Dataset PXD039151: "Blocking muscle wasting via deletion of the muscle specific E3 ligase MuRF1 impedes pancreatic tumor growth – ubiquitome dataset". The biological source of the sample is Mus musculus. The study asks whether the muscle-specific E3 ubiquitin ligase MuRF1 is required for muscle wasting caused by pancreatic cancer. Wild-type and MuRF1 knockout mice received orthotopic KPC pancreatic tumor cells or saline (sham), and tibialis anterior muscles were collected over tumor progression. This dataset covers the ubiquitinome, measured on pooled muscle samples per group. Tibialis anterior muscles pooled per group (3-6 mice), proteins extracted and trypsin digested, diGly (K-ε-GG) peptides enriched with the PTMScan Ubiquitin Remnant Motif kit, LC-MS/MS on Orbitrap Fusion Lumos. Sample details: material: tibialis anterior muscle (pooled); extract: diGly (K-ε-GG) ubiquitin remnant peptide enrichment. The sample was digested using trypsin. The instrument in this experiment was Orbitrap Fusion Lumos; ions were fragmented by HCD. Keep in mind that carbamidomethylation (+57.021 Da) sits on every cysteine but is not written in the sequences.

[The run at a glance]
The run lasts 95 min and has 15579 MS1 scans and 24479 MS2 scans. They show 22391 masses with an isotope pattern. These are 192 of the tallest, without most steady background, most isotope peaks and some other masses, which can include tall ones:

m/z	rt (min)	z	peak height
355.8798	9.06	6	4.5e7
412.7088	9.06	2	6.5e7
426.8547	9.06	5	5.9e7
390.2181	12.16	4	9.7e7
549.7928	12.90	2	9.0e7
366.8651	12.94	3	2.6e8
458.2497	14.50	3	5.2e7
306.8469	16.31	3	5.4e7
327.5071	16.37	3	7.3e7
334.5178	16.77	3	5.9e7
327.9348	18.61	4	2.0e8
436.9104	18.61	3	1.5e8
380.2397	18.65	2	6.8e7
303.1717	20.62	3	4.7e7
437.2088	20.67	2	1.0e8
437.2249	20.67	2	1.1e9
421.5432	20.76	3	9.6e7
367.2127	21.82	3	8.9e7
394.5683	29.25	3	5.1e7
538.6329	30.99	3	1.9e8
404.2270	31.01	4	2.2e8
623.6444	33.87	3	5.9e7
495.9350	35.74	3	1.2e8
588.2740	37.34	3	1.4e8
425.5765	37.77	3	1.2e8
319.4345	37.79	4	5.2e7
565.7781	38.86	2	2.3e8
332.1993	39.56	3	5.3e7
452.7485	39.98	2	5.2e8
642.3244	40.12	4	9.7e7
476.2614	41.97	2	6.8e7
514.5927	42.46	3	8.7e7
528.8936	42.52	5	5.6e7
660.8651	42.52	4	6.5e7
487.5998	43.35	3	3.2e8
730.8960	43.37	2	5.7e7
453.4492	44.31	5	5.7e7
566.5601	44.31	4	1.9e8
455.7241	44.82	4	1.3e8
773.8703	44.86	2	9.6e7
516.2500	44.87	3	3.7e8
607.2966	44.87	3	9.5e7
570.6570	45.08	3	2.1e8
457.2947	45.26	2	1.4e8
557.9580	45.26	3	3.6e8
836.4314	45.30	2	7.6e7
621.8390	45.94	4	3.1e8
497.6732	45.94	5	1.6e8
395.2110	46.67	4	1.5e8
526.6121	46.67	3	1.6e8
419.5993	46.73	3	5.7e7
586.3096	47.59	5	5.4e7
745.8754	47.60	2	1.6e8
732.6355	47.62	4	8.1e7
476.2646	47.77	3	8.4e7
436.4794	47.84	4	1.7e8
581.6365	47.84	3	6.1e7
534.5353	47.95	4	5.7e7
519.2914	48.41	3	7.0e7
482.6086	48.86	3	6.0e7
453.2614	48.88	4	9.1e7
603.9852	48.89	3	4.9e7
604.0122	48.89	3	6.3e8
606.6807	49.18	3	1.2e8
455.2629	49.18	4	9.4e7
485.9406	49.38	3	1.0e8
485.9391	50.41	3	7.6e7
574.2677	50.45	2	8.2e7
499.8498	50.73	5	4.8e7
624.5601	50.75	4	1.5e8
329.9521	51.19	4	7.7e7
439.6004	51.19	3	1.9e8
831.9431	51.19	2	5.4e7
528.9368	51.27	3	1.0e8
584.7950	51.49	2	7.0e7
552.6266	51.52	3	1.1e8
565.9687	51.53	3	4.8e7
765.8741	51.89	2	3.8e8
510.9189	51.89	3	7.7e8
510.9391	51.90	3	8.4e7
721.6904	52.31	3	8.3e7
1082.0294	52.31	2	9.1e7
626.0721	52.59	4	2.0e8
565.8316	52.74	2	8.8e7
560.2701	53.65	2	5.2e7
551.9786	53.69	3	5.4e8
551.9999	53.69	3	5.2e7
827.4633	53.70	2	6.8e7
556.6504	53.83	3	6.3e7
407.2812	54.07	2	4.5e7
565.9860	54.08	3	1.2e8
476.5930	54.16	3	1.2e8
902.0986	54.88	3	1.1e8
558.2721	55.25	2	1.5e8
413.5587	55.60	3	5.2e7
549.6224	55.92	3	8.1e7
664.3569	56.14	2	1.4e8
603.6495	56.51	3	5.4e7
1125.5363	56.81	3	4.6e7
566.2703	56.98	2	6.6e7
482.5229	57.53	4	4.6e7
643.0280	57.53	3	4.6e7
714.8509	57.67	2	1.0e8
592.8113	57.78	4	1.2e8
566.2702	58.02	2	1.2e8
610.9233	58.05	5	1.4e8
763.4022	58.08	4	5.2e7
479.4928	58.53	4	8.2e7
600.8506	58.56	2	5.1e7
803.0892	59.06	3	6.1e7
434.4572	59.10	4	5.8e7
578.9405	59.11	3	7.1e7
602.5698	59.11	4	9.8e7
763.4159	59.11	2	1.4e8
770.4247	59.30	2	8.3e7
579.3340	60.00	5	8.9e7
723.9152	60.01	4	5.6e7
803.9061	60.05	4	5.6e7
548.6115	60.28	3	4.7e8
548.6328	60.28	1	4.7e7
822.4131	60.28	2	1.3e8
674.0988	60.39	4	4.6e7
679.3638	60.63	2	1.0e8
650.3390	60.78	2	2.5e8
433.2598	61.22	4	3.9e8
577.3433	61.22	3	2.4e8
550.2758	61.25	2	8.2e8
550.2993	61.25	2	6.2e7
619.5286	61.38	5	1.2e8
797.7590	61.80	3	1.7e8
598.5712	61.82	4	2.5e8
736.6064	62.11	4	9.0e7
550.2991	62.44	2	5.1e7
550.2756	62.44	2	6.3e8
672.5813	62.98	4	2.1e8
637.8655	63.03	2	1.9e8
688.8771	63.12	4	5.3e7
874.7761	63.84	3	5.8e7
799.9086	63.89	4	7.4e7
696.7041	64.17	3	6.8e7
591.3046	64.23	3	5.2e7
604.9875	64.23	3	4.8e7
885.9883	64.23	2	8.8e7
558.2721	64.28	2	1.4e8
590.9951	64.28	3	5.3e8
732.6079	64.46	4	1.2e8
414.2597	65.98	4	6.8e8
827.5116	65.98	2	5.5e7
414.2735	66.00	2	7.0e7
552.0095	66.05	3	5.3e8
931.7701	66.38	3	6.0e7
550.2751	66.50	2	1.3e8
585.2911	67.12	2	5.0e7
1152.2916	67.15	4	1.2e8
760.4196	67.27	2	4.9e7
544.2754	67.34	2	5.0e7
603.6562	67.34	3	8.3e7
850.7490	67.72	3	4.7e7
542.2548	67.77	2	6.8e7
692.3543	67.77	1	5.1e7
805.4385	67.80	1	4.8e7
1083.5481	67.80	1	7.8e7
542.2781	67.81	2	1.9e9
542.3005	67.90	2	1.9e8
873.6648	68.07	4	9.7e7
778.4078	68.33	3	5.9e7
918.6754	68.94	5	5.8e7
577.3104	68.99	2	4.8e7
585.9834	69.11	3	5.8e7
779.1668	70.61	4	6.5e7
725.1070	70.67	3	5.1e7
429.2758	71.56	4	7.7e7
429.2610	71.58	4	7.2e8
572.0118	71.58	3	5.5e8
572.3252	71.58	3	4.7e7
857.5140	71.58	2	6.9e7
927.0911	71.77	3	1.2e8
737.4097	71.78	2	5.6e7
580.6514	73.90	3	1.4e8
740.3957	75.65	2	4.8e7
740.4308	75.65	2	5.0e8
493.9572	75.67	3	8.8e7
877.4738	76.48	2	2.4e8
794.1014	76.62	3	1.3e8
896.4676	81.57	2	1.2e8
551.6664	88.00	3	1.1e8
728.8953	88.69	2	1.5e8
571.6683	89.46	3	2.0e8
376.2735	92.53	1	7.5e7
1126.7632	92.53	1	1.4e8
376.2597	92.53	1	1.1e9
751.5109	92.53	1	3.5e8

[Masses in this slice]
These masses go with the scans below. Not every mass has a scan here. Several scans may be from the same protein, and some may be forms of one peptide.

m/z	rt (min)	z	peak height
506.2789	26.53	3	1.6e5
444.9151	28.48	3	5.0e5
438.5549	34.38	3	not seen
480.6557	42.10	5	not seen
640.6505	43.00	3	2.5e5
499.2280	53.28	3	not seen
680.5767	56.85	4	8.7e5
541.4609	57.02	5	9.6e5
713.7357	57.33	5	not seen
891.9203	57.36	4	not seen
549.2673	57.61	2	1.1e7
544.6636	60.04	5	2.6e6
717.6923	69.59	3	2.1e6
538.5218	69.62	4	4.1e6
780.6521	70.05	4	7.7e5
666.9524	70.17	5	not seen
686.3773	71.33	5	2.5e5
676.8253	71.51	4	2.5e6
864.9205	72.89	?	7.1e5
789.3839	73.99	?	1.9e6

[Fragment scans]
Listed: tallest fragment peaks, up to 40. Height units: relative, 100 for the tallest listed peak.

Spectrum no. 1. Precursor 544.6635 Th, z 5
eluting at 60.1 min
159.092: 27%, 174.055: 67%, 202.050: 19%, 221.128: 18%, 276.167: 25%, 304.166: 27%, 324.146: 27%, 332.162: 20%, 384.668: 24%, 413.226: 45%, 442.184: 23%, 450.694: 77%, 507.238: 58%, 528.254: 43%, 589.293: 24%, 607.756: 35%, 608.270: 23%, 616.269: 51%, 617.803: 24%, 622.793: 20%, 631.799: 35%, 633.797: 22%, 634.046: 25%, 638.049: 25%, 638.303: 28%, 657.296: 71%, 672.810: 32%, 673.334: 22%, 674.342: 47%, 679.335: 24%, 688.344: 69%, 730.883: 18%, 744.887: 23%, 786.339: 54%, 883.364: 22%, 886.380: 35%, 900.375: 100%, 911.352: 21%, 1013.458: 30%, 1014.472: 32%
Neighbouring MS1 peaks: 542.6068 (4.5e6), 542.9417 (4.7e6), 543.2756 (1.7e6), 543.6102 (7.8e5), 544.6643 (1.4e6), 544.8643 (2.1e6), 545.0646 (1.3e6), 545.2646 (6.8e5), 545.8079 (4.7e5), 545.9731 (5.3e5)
Best hit: LNFLESK(+114.04)FSLHEM(+15.99)LNEM(+15.99)SEFK
Posterior probability: 60%
From: AMP deaminase 3 (Ampd3, O08739), if the peptide is right
Fragment ions: 657.296 [y5], 786.339 [y6], 900.375 [y7], 450.694 [y7^2+], 1013.458 [y8], 507.238 [y8^2+], 688.344 [b16^3+], 384.668 [y6-H2O^2+], 883.364 [y7-NH3], 442.184 [y7-NH3^2+]

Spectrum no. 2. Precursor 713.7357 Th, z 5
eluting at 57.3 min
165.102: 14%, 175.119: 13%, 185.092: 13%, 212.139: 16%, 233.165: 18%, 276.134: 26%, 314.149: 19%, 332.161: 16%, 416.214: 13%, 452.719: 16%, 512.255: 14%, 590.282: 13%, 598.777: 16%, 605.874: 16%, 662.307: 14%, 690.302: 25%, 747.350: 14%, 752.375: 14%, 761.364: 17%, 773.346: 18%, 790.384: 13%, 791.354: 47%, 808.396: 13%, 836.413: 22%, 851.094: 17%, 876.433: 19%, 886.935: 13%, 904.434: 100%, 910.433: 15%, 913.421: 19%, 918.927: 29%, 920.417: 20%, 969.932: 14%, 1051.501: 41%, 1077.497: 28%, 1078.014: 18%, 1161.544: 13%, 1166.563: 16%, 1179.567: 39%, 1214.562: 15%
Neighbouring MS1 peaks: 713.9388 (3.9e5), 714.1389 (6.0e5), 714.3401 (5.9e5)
Best hit: FRCPETLFQPSFLGMESCGIHETTFNSIMK
Posterior probability: 40%
Fragment ions: 690.302 [b5], 791.354 [b6], 904.434 [b7], 452.719 [b7^2+], 1051.501 [b8], 1179.567 [b9], 590.282 [b9^2+], 773.346 [b6-H2O], 1161.544 [b9-H2O], 747.350 [b12-NH3^2+], 662.307 [a5], 876.433 [a7], 314.149 [int PSF-H2O], 332.161 [int PSF]

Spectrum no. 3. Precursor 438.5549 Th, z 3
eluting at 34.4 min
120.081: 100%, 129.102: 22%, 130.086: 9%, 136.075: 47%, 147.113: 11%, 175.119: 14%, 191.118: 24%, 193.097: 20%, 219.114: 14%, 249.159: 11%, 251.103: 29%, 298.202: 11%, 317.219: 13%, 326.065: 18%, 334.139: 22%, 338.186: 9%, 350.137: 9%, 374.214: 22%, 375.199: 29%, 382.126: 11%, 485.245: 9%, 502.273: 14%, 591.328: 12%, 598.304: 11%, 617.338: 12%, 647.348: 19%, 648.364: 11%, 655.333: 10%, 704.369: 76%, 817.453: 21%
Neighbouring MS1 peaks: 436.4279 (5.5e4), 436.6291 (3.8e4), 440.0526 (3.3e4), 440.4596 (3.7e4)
Best hit: FADYISK(+114.04)ARE
Posterior probability: 99%
From: PRA1 family protein 3 (Arl6ip5, Q8R5J9)
Fragment ions: 375.199 [y3], 617.338 [y4], 704.369 [y5], 817.453 [y6], 219.114 [b2], 334.139 [b3], 191.118 [a2], 350.137 [int ADY], 120.081 [Imm-F], 136.075 [Imm-Y]

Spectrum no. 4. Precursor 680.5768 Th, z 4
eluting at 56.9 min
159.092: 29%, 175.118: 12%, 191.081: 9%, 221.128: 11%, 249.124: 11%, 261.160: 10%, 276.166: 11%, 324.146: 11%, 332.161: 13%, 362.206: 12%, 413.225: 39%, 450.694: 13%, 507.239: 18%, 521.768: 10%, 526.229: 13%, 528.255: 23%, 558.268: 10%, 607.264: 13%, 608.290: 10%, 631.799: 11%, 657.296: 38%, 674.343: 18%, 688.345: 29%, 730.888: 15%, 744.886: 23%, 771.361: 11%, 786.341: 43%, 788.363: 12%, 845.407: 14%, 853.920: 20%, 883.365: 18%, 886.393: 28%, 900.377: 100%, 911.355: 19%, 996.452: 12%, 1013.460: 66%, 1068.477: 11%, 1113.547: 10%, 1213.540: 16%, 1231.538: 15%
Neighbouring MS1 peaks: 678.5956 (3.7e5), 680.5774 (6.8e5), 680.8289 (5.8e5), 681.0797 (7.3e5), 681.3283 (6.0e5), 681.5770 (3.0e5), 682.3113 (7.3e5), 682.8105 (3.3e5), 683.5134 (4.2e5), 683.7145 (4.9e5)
Best hit: LNFLESK(+114.04)FSLHEM(+15.99)LNEM(+15.99)SEFK
Posterior probability: 90%
From: AMP deaminase 3 (Ampd3, O08739)
Fragment ions: 657.296 [y5], 786.341 [y6], 900.377 [y7], 450.694 [y7^2+], 1013.460 [y8], 507.239 [y8^2+], 853.920 [b13^2+], 688.345 [b16^3+], 883.365 [y7-NH3], 996.452 [y8-NH3], 845.407 [b13-NH3^2+], 261.160 [int FL]

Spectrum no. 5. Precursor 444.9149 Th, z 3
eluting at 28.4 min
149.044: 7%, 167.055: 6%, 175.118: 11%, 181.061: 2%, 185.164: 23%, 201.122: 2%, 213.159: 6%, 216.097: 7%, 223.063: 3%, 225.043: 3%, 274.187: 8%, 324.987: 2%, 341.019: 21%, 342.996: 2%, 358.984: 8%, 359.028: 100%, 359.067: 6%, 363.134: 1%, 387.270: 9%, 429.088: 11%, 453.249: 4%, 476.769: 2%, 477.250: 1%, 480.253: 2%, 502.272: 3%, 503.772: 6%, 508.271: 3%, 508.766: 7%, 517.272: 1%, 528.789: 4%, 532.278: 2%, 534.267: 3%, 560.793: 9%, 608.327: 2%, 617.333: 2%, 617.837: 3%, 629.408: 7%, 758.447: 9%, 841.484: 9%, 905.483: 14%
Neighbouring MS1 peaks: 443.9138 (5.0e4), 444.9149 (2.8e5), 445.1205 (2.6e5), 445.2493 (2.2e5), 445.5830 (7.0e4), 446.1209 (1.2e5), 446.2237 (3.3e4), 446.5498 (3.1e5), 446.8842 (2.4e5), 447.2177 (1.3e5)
Best hit: VLSQM(+15.99)EK(+114.04)IVR
Posterior probability: 99%
From: Aspartate aminotransferase, cytoplasmic (Got1, P05201)
Fragment ions: 175.118 [y1], 274.187 [y2], 387.270 [y3], 629.408 [y4], 758.447 [y5], 905.483 [y6], 453.249 [y6^2+], 517.272 [y7^2+], 560.793 [y8^2+], 617.333 [y9^2+], 213.159 [b2], 841.484 [y6-CH4SO], 508.271 [y7-H2O^2+], 508.766 [y7-NH3^2+], 528.789 [y8-CH4SO^2+], 608.327 [y9-H2O^2+], 185.164 [a2], 363.134 [int SQM(+15.99)], 617.837 [y9^2+ isotope]

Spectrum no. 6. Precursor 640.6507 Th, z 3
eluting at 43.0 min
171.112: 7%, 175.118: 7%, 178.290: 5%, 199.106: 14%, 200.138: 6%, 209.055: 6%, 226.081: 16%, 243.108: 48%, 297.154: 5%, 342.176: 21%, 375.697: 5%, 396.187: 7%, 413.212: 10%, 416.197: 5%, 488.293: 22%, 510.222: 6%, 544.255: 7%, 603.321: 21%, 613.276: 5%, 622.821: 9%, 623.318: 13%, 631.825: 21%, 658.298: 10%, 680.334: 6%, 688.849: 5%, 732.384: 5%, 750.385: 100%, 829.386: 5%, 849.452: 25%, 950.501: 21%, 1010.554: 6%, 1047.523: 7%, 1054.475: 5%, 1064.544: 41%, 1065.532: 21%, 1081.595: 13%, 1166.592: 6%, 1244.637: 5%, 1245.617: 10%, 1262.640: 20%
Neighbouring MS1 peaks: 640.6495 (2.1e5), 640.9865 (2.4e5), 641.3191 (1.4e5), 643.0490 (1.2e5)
Best hit: NQVAMNPTNTVFDAK(+114.04)R
Posterior probability: 99%
From: Heat shock cognate 71 kDa protein (Hspa8, P63017)
Fragment ions: 175.118 [y1], 488.293 [y3], 603.321 [y4], 750.385 [y5], 375.697 [y5^2+], 849.452 [y6], 950.501 [y7], 1064.544 [y8], 1262.640 [y10], 631.825 [y10^2+], 688.849 [y11^2+], 243.108 [b2], 342.176 [b3], 413.212 [b4], 544.255 [b5], 658.298 [b6], 732.384 [y5-H2O], 1047.523 [y8-NH3], 1244.637 [y10-H2O], 1245.617 [y10-NH3], 622.821 [y10-H2O^2+], 623.318 [y10-NH3^2+], 680.334 [y11-NH3^2+], 226.081 [b2-NH3], 396.187 [b4-NH3], 1054.475 [b10-NH3], 171.112 [int VA], 199.106 [int PT], 416.197 [int VAMN]

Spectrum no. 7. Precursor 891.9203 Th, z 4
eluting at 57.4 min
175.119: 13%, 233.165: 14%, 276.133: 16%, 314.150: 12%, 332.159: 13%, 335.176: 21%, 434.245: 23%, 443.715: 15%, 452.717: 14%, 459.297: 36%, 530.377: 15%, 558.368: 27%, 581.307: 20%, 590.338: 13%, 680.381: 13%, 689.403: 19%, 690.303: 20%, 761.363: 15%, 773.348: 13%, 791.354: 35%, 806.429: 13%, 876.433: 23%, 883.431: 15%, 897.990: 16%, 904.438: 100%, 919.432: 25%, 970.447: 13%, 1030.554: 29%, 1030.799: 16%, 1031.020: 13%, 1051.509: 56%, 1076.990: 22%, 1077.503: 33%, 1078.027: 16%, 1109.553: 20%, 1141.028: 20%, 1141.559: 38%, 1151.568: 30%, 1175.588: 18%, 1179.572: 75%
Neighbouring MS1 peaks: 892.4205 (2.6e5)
Best hit: FRCPETLFQPSFLGMESCGIHETTFNSIMK
Posterior probability: 40%
Fragment ions: 690.303 [b5], 791.354 [b6], 904.438 [b7], 452.717 [b7^2+], 1051.509 [b8], 1179.572 [b9], 773.348 [b6-H2O], 443.715 [b7-H2O^2+], 1151.568 [a9], 314.150 [int PSF-H2O], 332.159 [int PSF]

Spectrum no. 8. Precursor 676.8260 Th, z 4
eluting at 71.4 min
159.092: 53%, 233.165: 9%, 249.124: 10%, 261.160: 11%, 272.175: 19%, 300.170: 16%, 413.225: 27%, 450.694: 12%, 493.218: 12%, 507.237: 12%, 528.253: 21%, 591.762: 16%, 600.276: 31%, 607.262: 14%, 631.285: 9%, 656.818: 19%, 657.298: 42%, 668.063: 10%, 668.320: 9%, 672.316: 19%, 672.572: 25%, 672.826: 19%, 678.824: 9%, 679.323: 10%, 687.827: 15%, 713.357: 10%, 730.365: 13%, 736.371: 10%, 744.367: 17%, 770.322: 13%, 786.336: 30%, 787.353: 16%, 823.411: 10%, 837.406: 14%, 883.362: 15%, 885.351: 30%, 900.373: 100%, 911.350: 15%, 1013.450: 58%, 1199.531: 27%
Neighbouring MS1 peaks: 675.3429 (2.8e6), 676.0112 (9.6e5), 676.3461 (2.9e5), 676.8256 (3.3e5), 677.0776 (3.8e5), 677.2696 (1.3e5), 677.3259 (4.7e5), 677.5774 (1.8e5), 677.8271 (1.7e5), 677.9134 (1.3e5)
Best hit: LNFLESK(+114.04)FSLHEMLNEM(+15.99)SEFK via the M+1 peak
Posterior probability: 45%
From: AMP deaminase 3 (Ampd3, O08739), if the peptide is right
Fragment ions: 657.298 [y5], 786.336 [y6], 900.373 [y7], 450.694 [y7^2+], 1013.450 [y8], 507.237 [y8^2+], 883.362 [y7-NH3], 837.406 [b13-NH3^2+], 672.316 [parent-NH3^4+], 672.572 [parent-NH3^4+ isotope], 672.826 [parent-NH3^4+ 2nd isotope]

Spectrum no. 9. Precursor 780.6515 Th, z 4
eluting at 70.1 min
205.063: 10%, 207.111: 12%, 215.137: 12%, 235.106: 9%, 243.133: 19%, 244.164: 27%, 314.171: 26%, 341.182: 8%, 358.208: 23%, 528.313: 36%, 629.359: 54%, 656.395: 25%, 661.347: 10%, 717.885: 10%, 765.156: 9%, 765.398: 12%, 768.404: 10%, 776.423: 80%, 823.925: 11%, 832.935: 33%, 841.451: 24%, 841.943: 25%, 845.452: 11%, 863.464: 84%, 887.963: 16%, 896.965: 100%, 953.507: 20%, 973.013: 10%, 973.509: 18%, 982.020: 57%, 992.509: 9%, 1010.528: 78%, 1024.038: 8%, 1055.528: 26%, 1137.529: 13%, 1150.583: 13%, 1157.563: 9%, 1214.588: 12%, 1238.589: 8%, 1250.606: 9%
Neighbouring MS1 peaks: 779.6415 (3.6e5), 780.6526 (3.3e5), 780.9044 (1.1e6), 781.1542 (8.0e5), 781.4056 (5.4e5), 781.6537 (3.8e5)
Best hit: LEALKTPGTWSHITEQIGM(+15.99)FSFTGLNPK
Posterior probability: 99%
From: Aspartate aminotransferase, cytoplasmic (Got1, P05201)
Fragment ions: 244.164 [y2], 358.208 [y3], 528.313 [y5], 629.359 [y6], 776.423 [y7], 863.464 [y8], 1010.528 [y9], 1157.563 [y10], 1214.588 [y11], 243.133 [b2], 314.171 [b3], 656.395 [b6], 661.347 [b12^2+], 717.885 [b13^2+], 768.404 [b14^2+], 832.935 [b15^2+], 896.965 [b16^2+], 953.507 [b17^2+], 982.020 [b18^2+], 1055.528 [b19^2+], 341.182 [y3-NH3], 845.452 [y8-H2O], 992.509 [y9-H2O], 1150.583 [y11-CH4SO], 823.925 [b15-H2O^2+], 887.963 [b16-H2O^2+], 973.013 [b18-H2O^2+], 973.509 [b18-NH3^2+], 215.137 [a2], 205.063 [int GM(+15.99)], 207.111 [int FS-CO], 235.106 [int FS]

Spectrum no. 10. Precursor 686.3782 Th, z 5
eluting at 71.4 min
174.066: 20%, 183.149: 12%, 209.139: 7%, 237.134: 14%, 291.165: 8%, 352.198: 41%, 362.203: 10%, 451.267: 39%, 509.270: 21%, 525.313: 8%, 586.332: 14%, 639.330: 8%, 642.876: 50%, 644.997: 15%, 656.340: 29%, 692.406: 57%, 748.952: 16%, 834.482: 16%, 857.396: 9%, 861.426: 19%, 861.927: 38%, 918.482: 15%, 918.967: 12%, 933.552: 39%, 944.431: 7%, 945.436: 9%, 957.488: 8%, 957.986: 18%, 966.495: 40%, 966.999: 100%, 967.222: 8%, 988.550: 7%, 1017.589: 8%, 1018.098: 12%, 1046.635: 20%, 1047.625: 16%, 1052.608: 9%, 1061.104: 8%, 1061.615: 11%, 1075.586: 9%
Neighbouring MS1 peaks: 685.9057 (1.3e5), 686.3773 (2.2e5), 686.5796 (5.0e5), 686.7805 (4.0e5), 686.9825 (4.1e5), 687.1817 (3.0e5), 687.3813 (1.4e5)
Best hit: NNIIFSPLGTTMLLGMVQLGAKGKAQQQILK(+114.04) via the M+1 peak
Posterior probability: 20%
Alternative assignments: NN(+0.98)IIFSPLGTTMLLGMVQLGAKGK(+114.04)AQQQILK - 5%
From: Serpin I2 (Serpini2, Q9JK88), if the peptide is right
Fragment ions for the first candidate: 692.406 [y12^2+], 748.952 [y13^2+], 1061.104 [y19-NH3^2+], 1061.615 [y19-NH3^2+ isotope]

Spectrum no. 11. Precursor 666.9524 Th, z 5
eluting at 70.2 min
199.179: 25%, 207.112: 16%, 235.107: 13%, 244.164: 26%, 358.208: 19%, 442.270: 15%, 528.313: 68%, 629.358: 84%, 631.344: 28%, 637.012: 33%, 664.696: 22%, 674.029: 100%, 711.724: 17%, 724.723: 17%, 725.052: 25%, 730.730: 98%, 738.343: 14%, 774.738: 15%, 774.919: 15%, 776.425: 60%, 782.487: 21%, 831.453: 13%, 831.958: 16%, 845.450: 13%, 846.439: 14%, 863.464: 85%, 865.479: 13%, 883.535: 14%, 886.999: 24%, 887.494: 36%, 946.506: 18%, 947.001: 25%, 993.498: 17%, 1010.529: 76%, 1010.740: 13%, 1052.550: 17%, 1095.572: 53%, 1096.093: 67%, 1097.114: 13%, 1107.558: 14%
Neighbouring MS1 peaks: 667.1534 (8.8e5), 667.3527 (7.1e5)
Compared with scan 9, this peptide measures about 211.15 Da heavier. The peaks in common include that scan's y2, y3, y5, y6, y7, y8 and y9.
Best hit: ARLEALKTPGTWSHITEQIGMFSFTGLNPK
Posterior probability: 99%
From: Aspartate aminotransferase, cytoplasmic (Got1, P05201)
Fragment ions: 244.164 [y2], 358.208 [y3], 528.313 [y5], 629.358 [y6], 776.425 [y7], 863.464 [y8], 1010.529 [y9], 782.487 [b7], 883.535 [b8], 442.270 [b8^2+], 774.919 [b14^2+], 831.453 [b15^2+], 946.506 [b17^2+], 631.344 [b17^3+], 674.029 [b18^3+], 711.724 [b19^3+], 1095.572 [b20^2+], 730.730 [b20^3+], 845.450 [y8-H2O], 846.439 [y8-NH3], 993.498 [y9-NH3], 207.112 [int FS-CO], 235.107 [int FS], 831.958 [b15^2+ isotope], 947.001 [b17^2+ isotope]

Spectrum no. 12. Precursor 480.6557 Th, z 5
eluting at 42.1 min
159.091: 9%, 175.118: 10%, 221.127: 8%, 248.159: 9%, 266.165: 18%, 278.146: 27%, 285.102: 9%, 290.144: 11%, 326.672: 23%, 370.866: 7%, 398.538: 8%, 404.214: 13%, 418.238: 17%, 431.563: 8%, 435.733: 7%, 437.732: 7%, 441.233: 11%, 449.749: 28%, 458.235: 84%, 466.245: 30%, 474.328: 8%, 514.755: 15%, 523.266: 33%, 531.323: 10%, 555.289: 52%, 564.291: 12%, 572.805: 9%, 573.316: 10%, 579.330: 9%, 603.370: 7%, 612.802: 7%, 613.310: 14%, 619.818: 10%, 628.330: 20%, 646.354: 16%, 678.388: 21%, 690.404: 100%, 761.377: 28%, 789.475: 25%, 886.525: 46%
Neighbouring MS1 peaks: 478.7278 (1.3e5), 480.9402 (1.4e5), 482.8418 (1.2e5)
Best hit: KFTGIKHEWQVNGLDDIKDR
Posterior probability: 99%
From: Cofilin-2 (Cfl2, P45591)
Fragment ions: 175.118 [y1], 290.144 [y2], 418.238 [y3], 531.323 [y4], 266.165 [y4^2+], 646.354 [y5], 761.377 [y6], 437.732 [y7^2+], 466.245 [y8^2+], 523.266 [y9^2+], 572.805 [y10^2+], 628.330 [b10^2+], 514.755 [y9-NH3^2+], 564.291 [y10-NH3^2+], 555.289 [b9-H2O^2+], 619.818 [b10-NH3^2+], 159.091 [Imm-W]

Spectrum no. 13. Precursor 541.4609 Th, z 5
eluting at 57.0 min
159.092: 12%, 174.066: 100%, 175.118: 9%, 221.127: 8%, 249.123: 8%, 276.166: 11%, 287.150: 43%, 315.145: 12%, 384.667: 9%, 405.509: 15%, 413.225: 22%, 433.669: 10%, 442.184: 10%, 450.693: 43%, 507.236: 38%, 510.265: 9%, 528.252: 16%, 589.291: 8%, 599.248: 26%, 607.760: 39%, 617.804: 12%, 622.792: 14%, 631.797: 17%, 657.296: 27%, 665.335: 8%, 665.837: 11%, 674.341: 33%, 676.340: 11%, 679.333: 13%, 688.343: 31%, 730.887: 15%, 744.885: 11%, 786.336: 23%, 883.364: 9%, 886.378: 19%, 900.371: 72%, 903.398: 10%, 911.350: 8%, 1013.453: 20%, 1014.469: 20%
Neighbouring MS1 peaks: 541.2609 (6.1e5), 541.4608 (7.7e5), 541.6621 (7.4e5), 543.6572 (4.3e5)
Relative to scan 4, the neutral mass is about 16.01 Da lighter. The peaks in common include that scan's y5, y6, y7, y7^2+, y8 and y8^2+.
Best hit: LNFLESK(+114.04)FSLHEMLNEM(+15.99)SEFK
Posterior probability: 90%
From: AMP deaminase 3 (Ampd3, O08739)
Fragment ions: 510.265 [y4], 657.296 [y5], 786.336 [y6], 900.371 [y7], 450.693 [y7^2+], 1013.453 [y8], 507.236 [y8^2+], 384.667 [y6-H2O^2+], 883.364 [y7-NH3], 442.184 [y7-NH3^2+]

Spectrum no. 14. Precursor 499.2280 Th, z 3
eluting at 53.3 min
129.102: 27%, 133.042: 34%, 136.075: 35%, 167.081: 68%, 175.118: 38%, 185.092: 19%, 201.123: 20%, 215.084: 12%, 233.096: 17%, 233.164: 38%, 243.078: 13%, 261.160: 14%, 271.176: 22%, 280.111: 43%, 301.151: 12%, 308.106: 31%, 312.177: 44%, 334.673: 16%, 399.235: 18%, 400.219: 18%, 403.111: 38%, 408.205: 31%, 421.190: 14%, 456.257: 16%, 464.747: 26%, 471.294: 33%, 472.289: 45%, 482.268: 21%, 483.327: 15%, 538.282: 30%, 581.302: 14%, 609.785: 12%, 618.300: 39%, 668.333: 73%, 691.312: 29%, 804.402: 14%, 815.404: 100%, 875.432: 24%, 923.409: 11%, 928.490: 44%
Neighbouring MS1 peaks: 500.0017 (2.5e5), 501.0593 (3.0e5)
Best hit: EMCFLFSDRYK
Posterior probability: 99%
From: Adenylosuccinate lyase (Adsl, P54822)
Fragment ions: 581.302 [y4], 668.333 [y5], 334.673 [y5^2+], 815.404 [y6], 408.205 [y6^2+], 928.490 [y7], 464.747 [y7^2+], 538.282 [y8^2+], 618.300 [y9^2+], 129.102 [y1-H2O], 609.785 [y9-NH3^2+], 243.078 [b2-H2O], 403.111 [b3-H2O], 233.096 [a2], 233.164 [int FL-CO], 261.160 [int FL], 280.111 [int CF-CO], 308.106 [int CF], 421.190 [int CFL], 133.042 [Imm-C(cam)], 136.075 [Imm-Y]

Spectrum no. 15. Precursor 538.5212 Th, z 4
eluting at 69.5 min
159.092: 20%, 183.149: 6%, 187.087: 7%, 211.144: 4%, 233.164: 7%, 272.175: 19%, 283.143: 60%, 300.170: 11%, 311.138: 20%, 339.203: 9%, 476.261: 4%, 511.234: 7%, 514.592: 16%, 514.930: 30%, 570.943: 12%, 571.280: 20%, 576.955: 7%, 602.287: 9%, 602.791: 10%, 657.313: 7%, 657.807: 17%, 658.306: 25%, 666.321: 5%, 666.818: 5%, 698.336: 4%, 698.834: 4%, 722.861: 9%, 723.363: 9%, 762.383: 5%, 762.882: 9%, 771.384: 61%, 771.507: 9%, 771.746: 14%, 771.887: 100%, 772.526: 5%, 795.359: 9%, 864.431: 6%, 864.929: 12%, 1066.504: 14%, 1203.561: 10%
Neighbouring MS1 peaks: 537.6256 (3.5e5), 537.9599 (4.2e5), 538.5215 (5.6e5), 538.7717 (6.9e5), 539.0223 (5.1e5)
Best hit: YFLWPLQHGTLHFCGFK
Posterior probability: 99%
From: Ribosyldihydronicotinamide dehydrogenase [quinone] (Nqo2, Q9JI75)
Fragment ions: 511.234 [y4], 658.306 [y5], 795.359 [y6], 1066.504 [y9], 1203.561 [y10], 602.287 [y10^2+], 666.321 [y11^2+], 722.861 [y12^2+], 771.384 [y13^2+], 514.592 [y13^3+], 864.431 [y14^2+], 311.138 [b2], 657.313 [y11-H2O^2+], 657.807 [y11-NH3^2+], 762.383 [y13-H2O^2+], 762.882 [y13-NH3^2+], 283.143 [a2], 183.149 [int PL-CO], 211.144 [int PL], 272.175 [int LW-CO], 300.170 [int LW], 339.203 [int PLQ], 476.261 [int PLQH], 159.092 [Imm-W], 514.930 [y13^3+ isotope], 602.791 [y10^2+ isotope], 666.818 [y11^2+ isotope], 723.363 [y12^2+ isotope], 771.887 [y13^2+ isotope]

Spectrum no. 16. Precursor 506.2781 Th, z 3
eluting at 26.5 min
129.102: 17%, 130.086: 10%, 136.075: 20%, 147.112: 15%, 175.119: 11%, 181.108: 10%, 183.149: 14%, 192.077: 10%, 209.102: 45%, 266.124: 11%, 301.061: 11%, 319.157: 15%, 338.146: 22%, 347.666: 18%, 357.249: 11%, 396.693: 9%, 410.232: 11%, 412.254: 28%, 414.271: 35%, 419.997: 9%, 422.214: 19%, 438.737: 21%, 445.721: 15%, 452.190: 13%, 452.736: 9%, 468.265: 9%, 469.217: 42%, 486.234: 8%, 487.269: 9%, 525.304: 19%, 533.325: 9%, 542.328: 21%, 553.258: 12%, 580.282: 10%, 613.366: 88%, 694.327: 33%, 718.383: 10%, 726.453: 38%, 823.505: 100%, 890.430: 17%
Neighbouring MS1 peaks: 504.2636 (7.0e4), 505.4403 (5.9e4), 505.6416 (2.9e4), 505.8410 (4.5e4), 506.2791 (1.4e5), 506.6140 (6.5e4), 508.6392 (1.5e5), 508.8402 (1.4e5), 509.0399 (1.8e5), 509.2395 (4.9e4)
Best hit: AHENK(+114.04)PLAQGPLK
Posterior probability: 99%
From: Cytosolic 5'-nucleotidase 1A (Nt5c1a, A3KFX0)
Fragment ions: 147.112 [y1], 357.249 [y3], 414.271 [y4], 542.328 [y5], 613.366 [y6], 726.453 [y7], 823.505 [y8], 412.254 [y8^2+], 533.325 [y9^2+], 209.102 [b2], 338.146 [b3], 452.190 [b4], 694.327 [b5], 347.666 [b5^2+], 452.736 [b7^2+], 129.102 [y1-H2O], 130.086 [y1-NH3], 525.304 [y5-NH3], 181.108 [a2], 486.234 [int ENK(+114.04)]
Probable second peptide in the scan: HQGVMVGM(+15.99)GQKDSYVGDEAQSKR, 5+, precursor 505.44. Ions: 175.119 [y1], 266.124 [b2], 422.214 [b4], 553.258 [b5], 718.383 [y6], 890.430 [y8]

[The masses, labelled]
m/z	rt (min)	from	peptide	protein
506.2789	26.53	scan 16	AHENK(+114.04)PLAQGPLK	Nt5c1a
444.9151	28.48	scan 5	VLSQM(+15.99)EK(+114.04)IVR	Got1
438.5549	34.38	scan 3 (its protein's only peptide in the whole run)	FADYISK(+114.04)ARE	Arl6ip5 (rests on one peptide)
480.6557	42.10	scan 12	KFTGIKHEWQVNGLDDIKDR	Cfl2
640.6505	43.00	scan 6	NQVAMNPTNTVFDAK(+114.04)R	Hspa8
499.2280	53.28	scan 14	EMCFLFSDRYK	Adsl
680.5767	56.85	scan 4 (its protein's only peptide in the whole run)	LNFLESK(+114.04)FSLHEM(+15.99)LNEM(+15.99)SEFK	Ampd3 (rests on one peptide)
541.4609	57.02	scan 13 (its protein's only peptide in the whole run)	LNFLESK(+114.04)FSLHEMLNEM(+15.99)SEFK	Ampd3 (rests on one peptide)
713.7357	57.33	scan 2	FRCPETLFQPSFLGMESCGIHETTFNSIMK (only a guess)	-
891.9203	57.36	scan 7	FRCPETLFQPSFLGMESCGIHETTFNSIMK (only a guess)	-
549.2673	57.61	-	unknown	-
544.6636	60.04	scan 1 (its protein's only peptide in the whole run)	LNFLESK(+114.04)FSLHEM(+15.99)LNEM(+15.99)SEFK (uncertain)	Ampd3, if the peptide is right (rests on one peptide)
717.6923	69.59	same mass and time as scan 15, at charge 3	YFLWPLQHGTLHFCGFK	Nqo2
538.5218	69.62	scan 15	YFLWPLQHGTLHFCGFK	Nqo2
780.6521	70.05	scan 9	LEALKTPGTWSHITEQIGM(+15.99)FSFTGLNPK	Got1
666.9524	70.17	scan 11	ARLEALKTPGTWSHITEQIGMFSFTGLNPK	Got1
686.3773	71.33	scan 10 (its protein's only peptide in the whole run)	NNIIFSPLGTTMLLGMVQLGAKGKAQQQILK(+114.04) via the M+1 peak (only a guess)	Serpini2, if the peptide is right (rests on one peptide)
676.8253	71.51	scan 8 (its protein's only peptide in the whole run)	LNFLESK(+114.04)FSLHEMLNEM(+15.99)SEFK via the M+1 peak (only a guess)	Ampd3, if the peptide is right (rests on one peptide)
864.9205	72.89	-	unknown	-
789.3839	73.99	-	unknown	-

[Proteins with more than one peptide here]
- Scans 5, 9 and 11: 3 peptides of Aspartate aminotransferase, cytoplasmic (Got1, P05201). These scans cover residues 284-293 and 340-369 of its 413 residues.